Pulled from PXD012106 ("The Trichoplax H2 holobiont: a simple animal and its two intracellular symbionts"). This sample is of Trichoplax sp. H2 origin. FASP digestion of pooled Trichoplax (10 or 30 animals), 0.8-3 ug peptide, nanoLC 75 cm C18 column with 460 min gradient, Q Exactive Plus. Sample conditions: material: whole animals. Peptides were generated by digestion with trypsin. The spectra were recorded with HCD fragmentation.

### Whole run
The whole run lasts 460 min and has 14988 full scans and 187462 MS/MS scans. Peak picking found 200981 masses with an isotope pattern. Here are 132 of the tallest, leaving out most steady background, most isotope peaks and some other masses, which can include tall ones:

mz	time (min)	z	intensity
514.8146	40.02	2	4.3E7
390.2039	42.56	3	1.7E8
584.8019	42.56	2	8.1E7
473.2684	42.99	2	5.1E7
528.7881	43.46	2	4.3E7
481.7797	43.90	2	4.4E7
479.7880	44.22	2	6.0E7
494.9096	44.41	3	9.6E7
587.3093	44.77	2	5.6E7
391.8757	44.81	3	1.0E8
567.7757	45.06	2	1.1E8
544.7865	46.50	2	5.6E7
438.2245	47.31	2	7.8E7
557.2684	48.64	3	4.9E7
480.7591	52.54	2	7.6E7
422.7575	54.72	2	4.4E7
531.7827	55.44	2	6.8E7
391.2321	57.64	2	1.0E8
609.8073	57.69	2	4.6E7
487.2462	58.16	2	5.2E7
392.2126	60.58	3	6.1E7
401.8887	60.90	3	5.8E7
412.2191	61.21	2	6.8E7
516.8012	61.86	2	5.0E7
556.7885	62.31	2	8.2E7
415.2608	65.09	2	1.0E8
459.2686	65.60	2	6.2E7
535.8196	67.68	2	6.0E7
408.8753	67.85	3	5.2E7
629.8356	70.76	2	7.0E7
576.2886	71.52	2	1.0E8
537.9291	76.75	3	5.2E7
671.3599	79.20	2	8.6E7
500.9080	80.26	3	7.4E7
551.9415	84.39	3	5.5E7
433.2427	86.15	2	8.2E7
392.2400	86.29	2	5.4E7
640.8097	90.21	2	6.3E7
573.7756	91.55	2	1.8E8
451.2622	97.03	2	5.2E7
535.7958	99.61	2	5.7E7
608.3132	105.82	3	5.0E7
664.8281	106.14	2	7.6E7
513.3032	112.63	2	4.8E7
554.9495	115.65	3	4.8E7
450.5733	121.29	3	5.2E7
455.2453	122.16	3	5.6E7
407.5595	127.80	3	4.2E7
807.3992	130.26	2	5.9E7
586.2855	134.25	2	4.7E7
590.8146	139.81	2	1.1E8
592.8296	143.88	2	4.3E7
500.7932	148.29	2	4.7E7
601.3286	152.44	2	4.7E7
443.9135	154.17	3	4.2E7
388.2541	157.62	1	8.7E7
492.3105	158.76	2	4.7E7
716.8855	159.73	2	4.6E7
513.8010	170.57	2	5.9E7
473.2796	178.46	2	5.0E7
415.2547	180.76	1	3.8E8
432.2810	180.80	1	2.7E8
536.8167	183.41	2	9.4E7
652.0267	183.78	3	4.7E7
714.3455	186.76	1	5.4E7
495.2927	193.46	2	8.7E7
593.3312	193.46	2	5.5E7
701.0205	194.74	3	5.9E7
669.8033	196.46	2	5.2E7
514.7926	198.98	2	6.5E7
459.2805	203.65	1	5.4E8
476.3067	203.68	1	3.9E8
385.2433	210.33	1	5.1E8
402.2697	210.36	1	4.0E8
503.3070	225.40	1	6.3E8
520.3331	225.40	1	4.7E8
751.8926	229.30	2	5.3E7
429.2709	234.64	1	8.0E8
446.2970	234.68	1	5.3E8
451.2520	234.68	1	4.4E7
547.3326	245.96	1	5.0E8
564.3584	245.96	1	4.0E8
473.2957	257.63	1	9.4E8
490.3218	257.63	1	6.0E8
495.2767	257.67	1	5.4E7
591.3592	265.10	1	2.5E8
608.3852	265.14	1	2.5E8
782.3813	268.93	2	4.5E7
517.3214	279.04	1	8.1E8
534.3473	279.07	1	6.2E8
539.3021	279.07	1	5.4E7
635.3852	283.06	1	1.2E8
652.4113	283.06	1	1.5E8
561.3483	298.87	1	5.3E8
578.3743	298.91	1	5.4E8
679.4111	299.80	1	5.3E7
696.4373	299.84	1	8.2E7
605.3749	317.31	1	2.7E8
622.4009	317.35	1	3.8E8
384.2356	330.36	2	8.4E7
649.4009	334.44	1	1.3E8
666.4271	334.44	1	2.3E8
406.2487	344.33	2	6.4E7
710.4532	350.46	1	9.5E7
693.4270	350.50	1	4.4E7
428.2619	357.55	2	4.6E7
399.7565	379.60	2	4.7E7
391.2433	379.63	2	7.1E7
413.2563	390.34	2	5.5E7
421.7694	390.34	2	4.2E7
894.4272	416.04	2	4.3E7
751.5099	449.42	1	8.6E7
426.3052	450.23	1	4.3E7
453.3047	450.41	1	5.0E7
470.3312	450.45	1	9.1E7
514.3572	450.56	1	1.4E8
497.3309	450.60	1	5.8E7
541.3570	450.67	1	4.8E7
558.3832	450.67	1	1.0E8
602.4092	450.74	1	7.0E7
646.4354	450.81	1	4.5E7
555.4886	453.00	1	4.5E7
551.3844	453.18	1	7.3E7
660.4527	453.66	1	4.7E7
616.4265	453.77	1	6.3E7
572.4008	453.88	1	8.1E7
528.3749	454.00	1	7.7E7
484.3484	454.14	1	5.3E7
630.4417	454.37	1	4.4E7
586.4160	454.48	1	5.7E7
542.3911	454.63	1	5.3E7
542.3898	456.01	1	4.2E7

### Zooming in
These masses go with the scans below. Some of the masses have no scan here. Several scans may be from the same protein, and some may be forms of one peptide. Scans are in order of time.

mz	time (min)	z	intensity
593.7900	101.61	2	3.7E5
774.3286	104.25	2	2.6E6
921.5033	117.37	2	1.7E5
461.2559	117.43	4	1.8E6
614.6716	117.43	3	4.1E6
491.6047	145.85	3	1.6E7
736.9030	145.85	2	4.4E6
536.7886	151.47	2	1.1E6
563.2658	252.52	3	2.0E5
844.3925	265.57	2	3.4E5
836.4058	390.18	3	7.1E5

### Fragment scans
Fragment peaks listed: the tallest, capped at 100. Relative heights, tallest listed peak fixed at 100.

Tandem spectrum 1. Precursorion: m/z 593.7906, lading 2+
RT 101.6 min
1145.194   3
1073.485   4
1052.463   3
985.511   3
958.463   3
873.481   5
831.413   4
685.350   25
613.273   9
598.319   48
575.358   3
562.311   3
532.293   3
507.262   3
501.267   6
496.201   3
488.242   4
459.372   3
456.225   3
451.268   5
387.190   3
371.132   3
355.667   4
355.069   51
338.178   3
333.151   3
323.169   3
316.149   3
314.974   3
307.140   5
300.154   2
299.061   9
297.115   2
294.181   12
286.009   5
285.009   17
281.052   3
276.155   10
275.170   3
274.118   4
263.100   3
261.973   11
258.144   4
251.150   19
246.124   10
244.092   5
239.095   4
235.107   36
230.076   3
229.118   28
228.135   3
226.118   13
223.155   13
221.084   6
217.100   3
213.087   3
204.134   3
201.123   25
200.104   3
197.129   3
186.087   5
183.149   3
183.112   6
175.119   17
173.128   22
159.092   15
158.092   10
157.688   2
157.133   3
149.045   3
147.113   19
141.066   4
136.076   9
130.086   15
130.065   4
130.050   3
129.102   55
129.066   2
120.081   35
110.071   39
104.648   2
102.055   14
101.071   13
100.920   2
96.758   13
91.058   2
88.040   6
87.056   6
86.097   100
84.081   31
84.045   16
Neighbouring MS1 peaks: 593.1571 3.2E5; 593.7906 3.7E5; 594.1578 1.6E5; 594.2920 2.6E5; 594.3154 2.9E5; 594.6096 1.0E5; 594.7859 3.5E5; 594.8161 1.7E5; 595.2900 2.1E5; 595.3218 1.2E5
Annotation: [(84.045, "imm E-H2O"), (84.081, "imm K-NH3"), (86.097, "imm L/I"), (88.040, "imm D"), (101.071, "imm Q"), (102.055, "imm E"), (130.050, "y1-H2O"), (159.092, "imm W"), (201.123, "a2"), (229.118, "b2"), (258.144, "y2-H2O"), (276.155, "y2"), (316.149, "b3"), (323.169, "int(PPQ)"), (387.190, "y3-NH3"), (451.268, "int(PPQK)"), (501.267, "y4"), (598.319, "y5"), (685.350, "y6"), (958.463, "y8"), (1073.485, "y9")]
Shortlist: {"IDSWSPPQKE": 0.99}
Protein: NADH dehydrogenase [ubiquinone] 1 alpha subcomplex subunit 12 (TRIADDRAFT_56942, B3RWZ8, Trichoplax adhaerens)

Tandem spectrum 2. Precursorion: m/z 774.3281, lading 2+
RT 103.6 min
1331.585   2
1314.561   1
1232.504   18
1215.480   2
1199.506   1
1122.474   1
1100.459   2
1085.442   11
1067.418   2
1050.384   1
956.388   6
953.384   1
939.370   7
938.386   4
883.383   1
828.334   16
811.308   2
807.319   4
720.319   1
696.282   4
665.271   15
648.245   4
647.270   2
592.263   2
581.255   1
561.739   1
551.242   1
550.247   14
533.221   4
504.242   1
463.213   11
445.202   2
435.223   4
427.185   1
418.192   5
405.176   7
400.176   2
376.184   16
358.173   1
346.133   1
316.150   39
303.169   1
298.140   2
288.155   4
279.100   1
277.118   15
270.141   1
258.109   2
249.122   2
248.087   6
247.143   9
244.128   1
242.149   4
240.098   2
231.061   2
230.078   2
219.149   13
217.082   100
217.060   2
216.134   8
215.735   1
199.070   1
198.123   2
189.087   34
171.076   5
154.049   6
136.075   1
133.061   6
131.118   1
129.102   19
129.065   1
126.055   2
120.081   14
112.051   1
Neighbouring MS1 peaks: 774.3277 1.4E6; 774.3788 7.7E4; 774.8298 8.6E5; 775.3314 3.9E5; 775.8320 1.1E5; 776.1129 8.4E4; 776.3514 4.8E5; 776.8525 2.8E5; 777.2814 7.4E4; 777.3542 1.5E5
Annotation: [(120.081, "imm F"), (133.061, "y1"), (136.075, "imm Y"), (189.087, "a2"), (198.123, "int(SK-H2O)"), (199.070, "b2-H2O"), (216.134, "int(SK)"), (217.082, "b2"), (219.149, "int(VF-CO)"), (230.078, "y2-H2O"), (231.061, "y2-NH3"), (240.098, "int(EQ-H2O)"), (244.128, "int(KD)"), (247.143, "int(VF)"), (248.087, "y2"), (249.122, "int(FE-CO)"), (258.109, "int(EQ)"), (277.118, "int(FE)"), (279.100, "int(YD)"), (288.155, "a3"), (298.140, "b3-H2O"), (316.150, "b3"), (358.173, "y3-H2O"), (376.184, "y3"), (405.176, "int(FEQ)"), (418.192, "int(DSSK)"), (435.223, "a4"), (445.202, "b4-H2O"), (463.213, "b4"), (504.242, "int(VFEQ)"), (533.221, "y5-NH3"), (550.247, "y5"), (592.263, "b5"), (647.270, "y6-H2O"), (648.245, "y6-NH3"), (665.271, "y6"), (720.319, "b6"), (811.308, "y7-NH3"), (828.334, "y7"), (883.383, "b7"), (938.386, "y8-H2O"), (939.370, "y8-NH3"), (956.388, "y8"), (1067.418, "b9-H2O"), (1085.442, "b9"), (1215.480, "y10-NH3"), (1232.504, "y10"), (1314.561, "y11-NH3"), (1331.585, "y11")]
Shortlist: {"SEVFEQYDSSKDN": 0.99}
Protein: 30S ribosomal protein S3, chloroplastic (TRIADDRAFT_38207, B3S7B3, Trichoplax adhaerens)

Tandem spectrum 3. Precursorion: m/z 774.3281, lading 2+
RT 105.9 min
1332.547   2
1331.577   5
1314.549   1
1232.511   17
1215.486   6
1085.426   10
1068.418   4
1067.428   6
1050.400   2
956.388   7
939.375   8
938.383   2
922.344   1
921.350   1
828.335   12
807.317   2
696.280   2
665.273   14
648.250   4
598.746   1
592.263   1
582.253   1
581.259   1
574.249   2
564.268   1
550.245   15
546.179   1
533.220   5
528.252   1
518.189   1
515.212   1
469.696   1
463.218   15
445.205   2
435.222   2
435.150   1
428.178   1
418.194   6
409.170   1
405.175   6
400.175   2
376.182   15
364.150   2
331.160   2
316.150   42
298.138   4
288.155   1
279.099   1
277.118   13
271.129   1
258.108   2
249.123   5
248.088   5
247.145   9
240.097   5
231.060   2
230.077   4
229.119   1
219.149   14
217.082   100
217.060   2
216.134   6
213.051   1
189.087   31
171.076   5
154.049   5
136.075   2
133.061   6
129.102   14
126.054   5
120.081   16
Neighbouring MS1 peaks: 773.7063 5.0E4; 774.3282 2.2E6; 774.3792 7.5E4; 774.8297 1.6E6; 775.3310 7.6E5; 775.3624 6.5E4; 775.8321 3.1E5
Same precursor as scan 2, but 2 min later. Recurring here: that scan's y2, y3, y5, y6, y7, y8, y10 and y11.
Annotation: [(120.081, "imm F"), (133.061, "y1"), (136.075, "imm Y"), (189.087, "a2"), (216.134, "int(SK)"), (217.082, "b2"), (219.149, "int(VF-CO)"), (229.119, "int(EV)"), (230.077, "y2-H2O"), (231.060, "y2-NH3"), (240.097, "int(EQ-H2O)"), (247.145, "int(VF)"), (248.088, "y2"), (249.123, "int(FE-CO)"), (258.108, "int(EQ)"), (277.118, "int(FE)"), (279.099, "int(YD)"), (288.155, "a3"), (298.138, "b3-H2O"), (316.150, "b3"), (331.160, "int(SKD)"), (376.182, "y3"), (405.175, "int(FEQ)"), (418.194, "int(DSSK)"), (435.222, "a4"), (445.205, "b4-H2O"), (463.218, "b4"), (469.696, "y8-H2O²⁺"), (533.220, "y5-NH3"), (550.245, "y5"), (564.268, "a5"), (574.249, "b5-H2O"), (592.263, "b5"), (648.250, "y6-NH3"), (665.273, "y6"), (828.335, "y7"), (938.383, "y8-H2O"), (939.375, "y8-NH3"), (956.388, "y8"), (1067.428, "b9-H2O"), (1068.418, "b9-NH3"), (1215.486, "y10-NH3"), (1232.511, "y10"), (1314.549, "y11-NH3"), (1331.577, "y11")]
Shortlist: {"SEVFEQYDSSKDN": 0.99}
Protein: 30S ribosomal protein S3, chloroplastic (TRIADDRAFT_38207, B3S7B3, Trichoplax adhaerens)

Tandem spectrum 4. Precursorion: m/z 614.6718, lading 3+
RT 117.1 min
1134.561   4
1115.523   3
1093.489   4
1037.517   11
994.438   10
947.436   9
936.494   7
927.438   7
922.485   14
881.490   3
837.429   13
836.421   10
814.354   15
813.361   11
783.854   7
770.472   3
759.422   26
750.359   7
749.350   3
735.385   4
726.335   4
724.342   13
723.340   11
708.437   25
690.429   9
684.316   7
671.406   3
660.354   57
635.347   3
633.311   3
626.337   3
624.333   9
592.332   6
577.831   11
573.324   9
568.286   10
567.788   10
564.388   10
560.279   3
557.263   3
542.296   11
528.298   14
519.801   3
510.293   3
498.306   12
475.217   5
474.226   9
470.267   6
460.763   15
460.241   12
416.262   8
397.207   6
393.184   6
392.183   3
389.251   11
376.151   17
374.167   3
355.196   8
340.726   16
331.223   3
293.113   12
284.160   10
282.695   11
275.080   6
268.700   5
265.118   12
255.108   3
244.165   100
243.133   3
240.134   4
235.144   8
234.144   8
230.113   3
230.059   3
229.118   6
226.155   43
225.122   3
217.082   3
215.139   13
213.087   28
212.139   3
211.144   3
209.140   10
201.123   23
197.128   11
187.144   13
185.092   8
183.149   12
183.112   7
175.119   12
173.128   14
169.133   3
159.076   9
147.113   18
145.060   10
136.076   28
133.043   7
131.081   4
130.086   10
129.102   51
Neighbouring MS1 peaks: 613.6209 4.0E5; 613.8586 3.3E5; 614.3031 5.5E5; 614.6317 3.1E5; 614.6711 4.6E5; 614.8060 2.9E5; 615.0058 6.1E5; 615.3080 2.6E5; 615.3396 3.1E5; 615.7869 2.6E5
Annotation: [(129.102, "y1-H2O"), (130.086, "y1-NH3"), (136.076, "imm Y"), (145.060, "b2"), (147.113, "y1"), (226.155, "y2-H2O"), (244.165, "y2"), (355.196, "y3-H2O"), (376.151, "int(PDY)"), (460.241, "y4"), (460.763, "b9²⁺"), (475.217, "int(PDYV)"), (498.306, "b5"), (542.296, "b10²⁺"), (564.388, "int(PKKPL)"), (567.788, "y10²⁺"), (568.286, "y10²⁺ 13C"), (573.324, "y5"), (624.333, "y11²⁺"), (626.337, "b12-H2O²⁺"), (635.347, "b12²⁺"), (660.354, "y6"), (690.429, "b7-H2O"), (708.437, "b7"), (759.422, "y7"), (922.485, "y8"), (1037.517, "y9"), (1134.561, "y10")]
Shortlist: {"SGPKKPLPDYVSISEPK": 0.99}
Protein: 30S ribosomal protein S3, chloroplastic (TRIADDRAFT_38207, B3S7B3, Trichoplax adhaerens)

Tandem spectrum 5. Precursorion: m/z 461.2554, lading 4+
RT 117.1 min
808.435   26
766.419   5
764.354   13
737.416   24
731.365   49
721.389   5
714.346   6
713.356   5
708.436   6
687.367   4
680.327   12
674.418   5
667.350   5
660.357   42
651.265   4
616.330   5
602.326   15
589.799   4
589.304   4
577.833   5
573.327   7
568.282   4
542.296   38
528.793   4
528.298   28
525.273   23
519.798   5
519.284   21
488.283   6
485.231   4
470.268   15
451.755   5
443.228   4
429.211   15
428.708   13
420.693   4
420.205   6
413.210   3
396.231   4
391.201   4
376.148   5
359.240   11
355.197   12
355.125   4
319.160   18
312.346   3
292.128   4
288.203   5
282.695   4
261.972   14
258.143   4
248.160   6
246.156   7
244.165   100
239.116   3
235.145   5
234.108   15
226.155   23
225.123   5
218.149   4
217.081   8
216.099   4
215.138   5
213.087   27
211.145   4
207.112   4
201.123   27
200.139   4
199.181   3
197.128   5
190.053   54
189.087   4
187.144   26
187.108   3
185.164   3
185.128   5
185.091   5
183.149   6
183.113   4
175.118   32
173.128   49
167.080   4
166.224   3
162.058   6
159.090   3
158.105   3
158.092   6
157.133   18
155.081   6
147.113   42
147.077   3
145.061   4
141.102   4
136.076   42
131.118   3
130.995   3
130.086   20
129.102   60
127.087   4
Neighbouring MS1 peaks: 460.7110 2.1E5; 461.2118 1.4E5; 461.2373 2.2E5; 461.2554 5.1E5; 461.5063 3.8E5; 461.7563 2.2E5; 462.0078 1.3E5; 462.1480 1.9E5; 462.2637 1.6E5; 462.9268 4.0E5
Same neutral mass as scan 4, in a different charge state and at about the same time. The peaks in common include that scan's b2, b7, b10²⁺, y1, y2, y5 and y6.
Annotation: [(129.102, "y1-H2O"), (130.086, "y1-NH3"), (136.076, "imm Y"), (145.061, "b2"), (147.113, "y1"), (187.108, "y3²⁺"), (226.155, "y2-H2O"), (244.165, "y2"), (355.197, "y3-H2O"), (376.148, "int(PDY)"), (451.755, "b9-H2O²⁺"), (542.296, "b10²⁺"), (573.327, "y5"), (660.357, "y6"), (708.436, "b7")]
Shortlist: {"SGPKKPLPDYVSISEPK": 0.99}
Protein: 30S ribosomal protein S3, chloroplastic (TRIADDRAFT_38207, B3S7B3, Trichoplax adhaerens)

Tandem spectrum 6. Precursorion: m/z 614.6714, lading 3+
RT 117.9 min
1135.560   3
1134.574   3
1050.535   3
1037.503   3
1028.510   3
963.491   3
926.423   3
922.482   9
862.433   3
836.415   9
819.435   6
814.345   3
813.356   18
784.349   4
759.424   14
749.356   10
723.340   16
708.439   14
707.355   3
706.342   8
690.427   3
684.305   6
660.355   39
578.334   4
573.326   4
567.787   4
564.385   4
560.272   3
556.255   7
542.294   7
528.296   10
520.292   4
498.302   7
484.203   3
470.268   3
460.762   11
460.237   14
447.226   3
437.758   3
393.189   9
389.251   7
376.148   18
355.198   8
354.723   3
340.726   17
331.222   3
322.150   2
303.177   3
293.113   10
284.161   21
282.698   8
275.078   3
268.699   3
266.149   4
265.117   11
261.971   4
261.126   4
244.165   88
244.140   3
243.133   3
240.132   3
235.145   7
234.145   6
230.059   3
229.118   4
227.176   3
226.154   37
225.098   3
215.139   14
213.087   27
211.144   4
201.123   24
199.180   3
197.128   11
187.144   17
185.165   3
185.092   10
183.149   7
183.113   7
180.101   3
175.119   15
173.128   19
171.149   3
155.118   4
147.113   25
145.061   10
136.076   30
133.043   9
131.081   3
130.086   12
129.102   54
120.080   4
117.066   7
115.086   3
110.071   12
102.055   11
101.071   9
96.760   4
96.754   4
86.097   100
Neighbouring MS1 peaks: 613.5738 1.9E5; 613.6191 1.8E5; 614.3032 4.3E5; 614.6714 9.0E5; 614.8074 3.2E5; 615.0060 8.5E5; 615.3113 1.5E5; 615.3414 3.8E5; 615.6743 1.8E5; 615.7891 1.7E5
The same neutral mass as scan 5, in a different charge state. Shared peaks include that scan's b2, b7, b10²⁺, y1, y2, y5 and y6.
Annotation: [(86.097, "imm L/I"), (102.055, "imm E"), (117.066, "a2"), (129.102, "y1-H2O"), (130.086, "y1-NH3"), (136.076, "imm Y"), (145.061, "b2"), (147.113, "y1"), (173.128, "int(SI-CO)"), (183.113, "int(SI-H2O)"), (183.149, "int(PL-CO)"), (185.092, "int(PD-CO)"), (201.123, "int(SI)"), (211.144, "int(PL)"), (213.087, "int(PD)"), (226.154, "y2-H2O"), (244.165, "y2"), (354.723, "b7²⁺"), (355.198, "y3-H2O"), (376.148, "int(PDY)"), (460.237, "y4"), (460.762, "b9²⁺"), (498.302, "b5"), (542.294, "b10²⁺"), (564.385, "int(PKKPL)"), (567.787, "y10²⁺"), (573.326, "y5"), (578.334, "b6-NH3"), (660.355, "y6"), (690.427, "b7-H2O"), (708.439, "b7"), (759.424, "y7"), (922.482, "y8"), (1134.574, "y10")]
Shortlist: {"SGPKKPLPDYVSISEPK": 0.99}
Protein: 30S ribosomal protein S3, chloroplastic (TRIADDRAFT_38207, B3S7B3, Trichoplax adhaerens)

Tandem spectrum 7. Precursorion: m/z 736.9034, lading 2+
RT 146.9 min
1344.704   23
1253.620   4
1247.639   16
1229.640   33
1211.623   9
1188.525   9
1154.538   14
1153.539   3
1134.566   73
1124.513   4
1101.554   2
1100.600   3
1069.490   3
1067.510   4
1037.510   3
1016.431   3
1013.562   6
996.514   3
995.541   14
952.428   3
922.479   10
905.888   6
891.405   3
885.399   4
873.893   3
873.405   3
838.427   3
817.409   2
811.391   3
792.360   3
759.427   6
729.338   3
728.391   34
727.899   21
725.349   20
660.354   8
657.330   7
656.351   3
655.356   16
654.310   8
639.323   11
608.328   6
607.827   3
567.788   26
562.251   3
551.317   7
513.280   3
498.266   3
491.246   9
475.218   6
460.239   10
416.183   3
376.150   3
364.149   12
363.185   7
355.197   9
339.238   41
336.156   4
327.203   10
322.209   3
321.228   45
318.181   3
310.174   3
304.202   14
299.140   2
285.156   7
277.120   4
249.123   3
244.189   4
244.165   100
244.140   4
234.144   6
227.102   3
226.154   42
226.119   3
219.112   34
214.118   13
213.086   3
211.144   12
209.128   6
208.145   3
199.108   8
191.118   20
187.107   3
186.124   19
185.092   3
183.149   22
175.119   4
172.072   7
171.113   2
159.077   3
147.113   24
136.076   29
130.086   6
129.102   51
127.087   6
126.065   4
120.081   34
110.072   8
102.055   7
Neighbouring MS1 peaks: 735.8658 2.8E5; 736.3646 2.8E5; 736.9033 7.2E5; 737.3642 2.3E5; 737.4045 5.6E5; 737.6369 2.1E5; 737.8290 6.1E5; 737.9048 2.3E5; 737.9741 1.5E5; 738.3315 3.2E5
Relative to scan 6, the neutral mass is about 369.20 Da lighter. Shared peaks include scan 6's y1, y2, y4, y6, y7, y8, y10 and y10²⁺. Shifted by that mass: that scan's b7 to 339.238 (b3 here).
Annotation: [(102.055, "imm E"), (129.102, "y1-H2O"), (130.086, "y1-NH3"), (136.076, "imm Y"), (147.113, "y1"), (183.149, "int(PL-CO)"), (185.092, "int(PD-CO)"), (187.107, "int(VS)"), (199.108, "int(EP-CO)"), (208.145, "b2-H2O"), (209.128, "b2-NH3"), (211.144, "int(PL)"), (213.086, "int(PD)"), (226.154, "b2"), (227.102, "int(EP)"), (244.165, "y2"), (321.228, "b3-H2O"), (322.209, "b3-NH3"), (339.238, "b3"), (355.197, "y3-H2O"), (376.150, "int(PDY)"), (460.239, "y4"), (475.218, "int(PDYV)"), (551.317, "b5"), (562.251, "int(PDYVS)"), (567.788, "y10²⁺"), (660.354, "y6"), (727.899, "p-H2O²⁺"), (728.391, "p-NH3²⁺"), (759.427, "y7"), (922.479, "y8"), (1013.562, "b9"), (1037.510, "y9"), (1100.600, "b10"), (1134.566, "y10"), (1211.623, "b11-H2O"), (1229.640, "b11"), (1247.639, "y11"), (1344.704, "y12")]
Shortlist: {"KPLPDYVSISEPK": 0.99}
Protein: 30S ribosomal protein S3, chloroplastic (TRIADDRAFT_38207, B3S7B3, Trichoplax adhaerens)
Probable co-eluting peptide: FAVSNNIAYGAESK (2+, m/z 735.87): b2 219.112, y2 234.144, b3 318.181, y3 363.185, y5 491.246, y6 654.310, y7 725.349, y8 838.427, y11 1153.539

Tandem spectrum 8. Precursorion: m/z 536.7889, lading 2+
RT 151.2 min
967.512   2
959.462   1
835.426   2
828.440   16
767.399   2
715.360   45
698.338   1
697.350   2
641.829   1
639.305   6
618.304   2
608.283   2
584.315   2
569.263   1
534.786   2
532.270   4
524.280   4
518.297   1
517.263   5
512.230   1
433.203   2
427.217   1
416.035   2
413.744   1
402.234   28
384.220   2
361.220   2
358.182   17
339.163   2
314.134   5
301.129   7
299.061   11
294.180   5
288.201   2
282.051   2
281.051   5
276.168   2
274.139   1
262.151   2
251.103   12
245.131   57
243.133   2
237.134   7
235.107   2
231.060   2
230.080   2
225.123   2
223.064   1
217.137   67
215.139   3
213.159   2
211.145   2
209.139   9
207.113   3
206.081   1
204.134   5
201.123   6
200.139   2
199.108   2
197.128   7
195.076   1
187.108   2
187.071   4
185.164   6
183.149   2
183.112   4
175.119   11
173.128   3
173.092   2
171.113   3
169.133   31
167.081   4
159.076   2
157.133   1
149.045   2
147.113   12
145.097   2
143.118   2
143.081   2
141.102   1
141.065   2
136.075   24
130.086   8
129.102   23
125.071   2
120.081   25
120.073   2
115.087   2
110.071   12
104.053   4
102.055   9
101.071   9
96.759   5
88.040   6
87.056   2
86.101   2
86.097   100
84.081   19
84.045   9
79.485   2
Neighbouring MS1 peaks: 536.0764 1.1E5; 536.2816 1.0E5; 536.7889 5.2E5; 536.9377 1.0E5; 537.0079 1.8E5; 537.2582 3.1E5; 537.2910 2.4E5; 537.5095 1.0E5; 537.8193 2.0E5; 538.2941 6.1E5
Annotation: [(84.081, "imm K-NH3"), (86.097, "imm L/I"), (88.040, "imm D"), (104.053, "imm M"), (129.102, "y1-H2O"), (130.086, "y1-NH3"), (141.065, "int(TG-H2O)"), (147.113, "y1"), (159.076, "int(TG)"), (171.113, "int(PT-CO)"), (183.149, "int(LP-CO)"), (187.108, "y2-NH3"), (199.108, "int(PT)"), (204.134, "y2"), (211.145, "int(LP)"), (217.137, "a2"), (245.131, "b2"), (314.134, "int(PTD)"), (358.182, "y7²⁺"), (384.220, "y4-H2O"), (402.234, "y4"), (427.217, "int(LPTD)"), (512.230, "int(PTDPT)"), (517.263, "y5"), (618.304, "y6"), (697.350, "y7-H2O"), (698.338, "y7-NH3"), (715.360, "y7"), (828.440, "y8")]
Shortlist: {"IMLPTDPTGK": 0.99}
Protein: 30S ribosomal protein S3, chloroplastic (TRIADDRAFT_38207, B3S7B3, Trichoplax adhaerens)

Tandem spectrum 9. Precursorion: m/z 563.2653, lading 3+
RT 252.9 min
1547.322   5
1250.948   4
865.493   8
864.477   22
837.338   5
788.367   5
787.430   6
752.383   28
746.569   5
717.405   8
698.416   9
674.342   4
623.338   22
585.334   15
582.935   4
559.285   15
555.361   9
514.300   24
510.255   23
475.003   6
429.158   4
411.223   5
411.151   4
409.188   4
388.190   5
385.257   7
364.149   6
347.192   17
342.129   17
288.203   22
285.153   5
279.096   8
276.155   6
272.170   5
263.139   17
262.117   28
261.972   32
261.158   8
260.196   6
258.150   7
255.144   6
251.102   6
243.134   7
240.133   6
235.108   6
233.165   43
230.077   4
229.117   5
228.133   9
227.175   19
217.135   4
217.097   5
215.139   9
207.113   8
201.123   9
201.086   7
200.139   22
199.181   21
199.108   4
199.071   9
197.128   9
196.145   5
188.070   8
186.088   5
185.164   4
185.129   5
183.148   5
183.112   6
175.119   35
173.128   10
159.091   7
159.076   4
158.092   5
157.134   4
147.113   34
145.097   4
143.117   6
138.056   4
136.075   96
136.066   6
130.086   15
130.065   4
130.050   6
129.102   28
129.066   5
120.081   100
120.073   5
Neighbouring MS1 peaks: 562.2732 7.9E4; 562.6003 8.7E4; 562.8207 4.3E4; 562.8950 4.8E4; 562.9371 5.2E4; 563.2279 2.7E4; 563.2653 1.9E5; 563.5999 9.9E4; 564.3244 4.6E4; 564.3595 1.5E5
Annotation: [(120.081, "imm F"), (129.102, "y1-H2O"), (130.086, "y1-NH3"), (136.075, "imm Y"), (147.113, "y1"), (262.117, "b2"), (276.155, "y2"), (342.129, "int(PED)"), (347.192, "y3"), (364.149, "int(YAE)"), (409.188, "b3"), (429.158, "int(PEDS)"), (510.255, "y4"), (623.338, "y5"), (752.383, "y6"), (837.338, "b7")]
Shortlist: {"FNFPEDSVEIYAEK": 0.99}
Protein: 30S ribosomal protein S3, chloroplastic (TRIADDRAFT_38207, B3S7B3, Trichoplax adhaerens)

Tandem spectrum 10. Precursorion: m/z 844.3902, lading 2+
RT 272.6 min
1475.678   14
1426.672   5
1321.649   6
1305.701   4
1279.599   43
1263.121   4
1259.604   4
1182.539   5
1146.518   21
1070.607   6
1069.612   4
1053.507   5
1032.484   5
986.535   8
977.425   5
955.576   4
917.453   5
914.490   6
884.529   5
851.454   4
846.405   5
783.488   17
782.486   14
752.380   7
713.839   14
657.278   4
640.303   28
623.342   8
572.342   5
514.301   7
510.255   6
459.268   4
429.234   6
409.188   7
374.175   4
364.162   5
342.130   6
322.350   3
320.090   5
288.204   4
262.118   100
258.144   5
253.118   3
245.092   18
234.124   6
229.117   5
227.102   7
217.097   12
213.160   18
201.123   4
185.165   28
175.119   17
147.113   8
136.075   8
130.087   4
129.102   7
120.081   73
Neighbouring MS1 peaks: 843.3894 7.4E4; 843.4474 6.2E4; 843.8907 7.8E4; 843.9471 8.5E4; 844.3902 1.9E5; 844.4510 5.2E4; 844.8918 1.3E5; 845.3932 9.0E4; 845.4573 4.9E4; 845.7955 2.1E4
The same neutral mass as scan 9, at another charge, but 20 min later. The peaks in common include that scan's b2, b3, y1, y4, y5 and y6.
Annotation: [(120.081, "imm F"), (129.102, "y1-H2O"), (130.087, "y1-NH3"), (136.075, "imm Y"), (147.113, "y1"), (201.123, "int(VE-CO)"), (227.102, "int(PE)"), (229.117, "int(VE)"), (234.124, "a2"), (245.092, "b2-NH3"), (258.144, "y2-H2O"), (262.118, "b2"), (342.130, "int(PED)"), (409.188, "b3"), (429.234, "int(SVEI)"), (510.255, "y4"), (623.342, "y5"), (640.303, "y11²⁺"), (713.839, "y12²⁺"), (752.380, "y6"), (851.454, "y7"), (1053.507, "y9"), (1182.539, "y10"), (1279.599, "y11"), (1426.672, "y12")]
Shortlist: {"FNFPEDSVEIYAEK": 0.90}
Protein: 30S ribosomal protein S3, chloroplastic (TRIADDRAFT_38207, B3S7B3, Trichoplax adhaerens)

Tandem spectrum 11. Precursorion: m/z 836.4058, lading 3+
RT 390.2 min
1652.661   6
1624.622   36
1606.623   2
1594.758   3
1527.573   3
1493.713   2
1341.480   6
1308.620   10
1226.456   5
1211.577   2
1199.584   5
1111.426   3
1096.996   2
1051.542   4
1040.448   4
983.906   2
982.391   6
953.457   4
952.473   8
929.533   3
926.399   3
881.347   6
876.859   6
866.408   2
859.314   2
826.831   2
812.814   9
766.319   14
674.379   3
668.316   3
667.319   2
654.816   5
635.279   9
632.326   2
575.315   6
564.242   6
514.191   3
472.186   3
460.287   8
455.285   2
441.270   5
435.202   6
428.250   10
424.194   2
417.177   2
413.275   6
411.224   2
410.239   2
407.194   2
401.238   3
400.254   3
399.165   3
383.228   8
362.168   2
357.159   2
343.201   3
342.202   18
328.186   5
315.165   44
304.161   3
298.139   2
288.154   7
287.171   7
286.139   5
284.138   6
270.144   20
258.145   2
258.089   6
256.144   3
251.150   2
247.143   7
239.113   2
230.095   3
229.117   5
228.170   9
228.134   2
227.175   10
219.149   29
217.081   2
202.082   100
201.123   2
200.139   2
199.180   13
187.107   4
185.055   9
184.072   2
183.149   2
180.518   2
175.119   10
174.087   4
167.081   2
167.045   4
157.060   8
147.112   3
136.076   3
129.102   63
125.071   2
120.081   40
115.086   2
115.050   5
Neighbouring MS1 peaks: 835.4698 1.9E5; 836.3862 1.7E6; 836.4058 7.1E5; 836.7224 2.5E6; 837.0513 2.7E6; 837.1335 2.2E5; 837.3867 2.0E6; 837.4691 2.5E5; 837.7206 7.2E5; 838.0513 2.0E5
Annotation: [(120.081, "imm F"), (136.076, "imm Y"), (175.119, "y1"), (219.149, "a2"), (247.143, "b2"), (362.168, "b3"), (460.287, "y4"), (575.315, "y5"), (654.816, "y11²⁺"), (674.379, "y6"), (866.408, "y15²⁺"), (952.473, "y8"), (1051.542, "y9"), (1199.584, "b11"), (1211.577, "y10"), (1308.620, "y11"), (1493.713, "y13"), (1594.758, "y14")]
Shortlist: {"FVDGLMIHTGQPC[+57.0215]VDYVDTAIR": 0.99}
Protein: 30S ribosomal protein S3, chloroplastic (TRIADDRAFT_38207, B3S7B3, Trichoplax adhaerens)
Probable co-eluting peptide: SNIILDVKPWDDETDMAEMER (3+, m/z 836.38): b2 202.082, y2 304.161, b3 315.165, b4 428.250, y3 435.202, y4 564.242, y5 635.279, y6 766.319, y7 881.347, y8 982.391, y12 1527.573, y13 1624.622

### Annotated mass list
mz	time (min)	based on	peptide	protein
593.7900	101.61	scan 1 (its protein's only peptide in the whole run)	IDSWSPPQKE	NADH dehydrogenase [ubiquinone] 1 alpha subcomplex subunit 12 (B3RWZ8) (rests on one peptide)
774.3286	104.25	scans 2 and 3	SEVFEQYDSSKDN	30S ribosomal protein S3, chloroplastic (B3S7B3)
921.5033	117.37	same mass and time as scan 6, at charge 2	SGPKKPLPDYVSISEPK	30S ribosomal protein S3, chloroplastic (B3S7B3)
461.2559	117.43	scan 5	SGPKKPLPDYVSISEPK	30S ribosomal protein S3, chloroplastic (B3S7B3)
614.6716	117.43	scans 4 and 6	SGPKKPLPDYVSISEPK	30S ribosomal protein S3, chloroplastic (B3S7B3)
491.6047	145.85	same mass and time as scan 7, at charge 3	KPLPDYVSISEPK	30S ribosomal protein S3, chloroplastic (B3S7B3)
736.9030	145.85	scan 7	KPLPDYVSISEPK	30S ribosomal protein S3, chloroplastic (B3S7B3)
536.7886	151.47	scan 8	IMLPTDPTGK	30S ribosomal protein S3, chloroplastic (B3S7B3)
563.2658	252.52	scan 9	FNFPEDSVEIYAEK	30S ribosomal protein S3, chloroplastic (B3S7B3)
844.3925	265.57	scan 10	FNFPEDSVEIYAEK	30S ribosomal protein S3, chloroplastic (B3S7B3)
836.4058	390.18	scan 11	FVDGLMIHTGQPC[+57.0215]VDYVDTAIR	30S ribosomal protein S3, chloroplastic (B3S7B3)

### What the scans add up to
- Scans 2, 3, 4, 5, 6, 7, 8, 9, 10 and 11: 6 peptides of 30S ribosomal protein S3, chloroplastic (TRIADDRAFT_38207, B3S7B3, Trichoplax adhaerens). These scans cover residues 78-91, 153-174 and 189-228 of its 228 residues.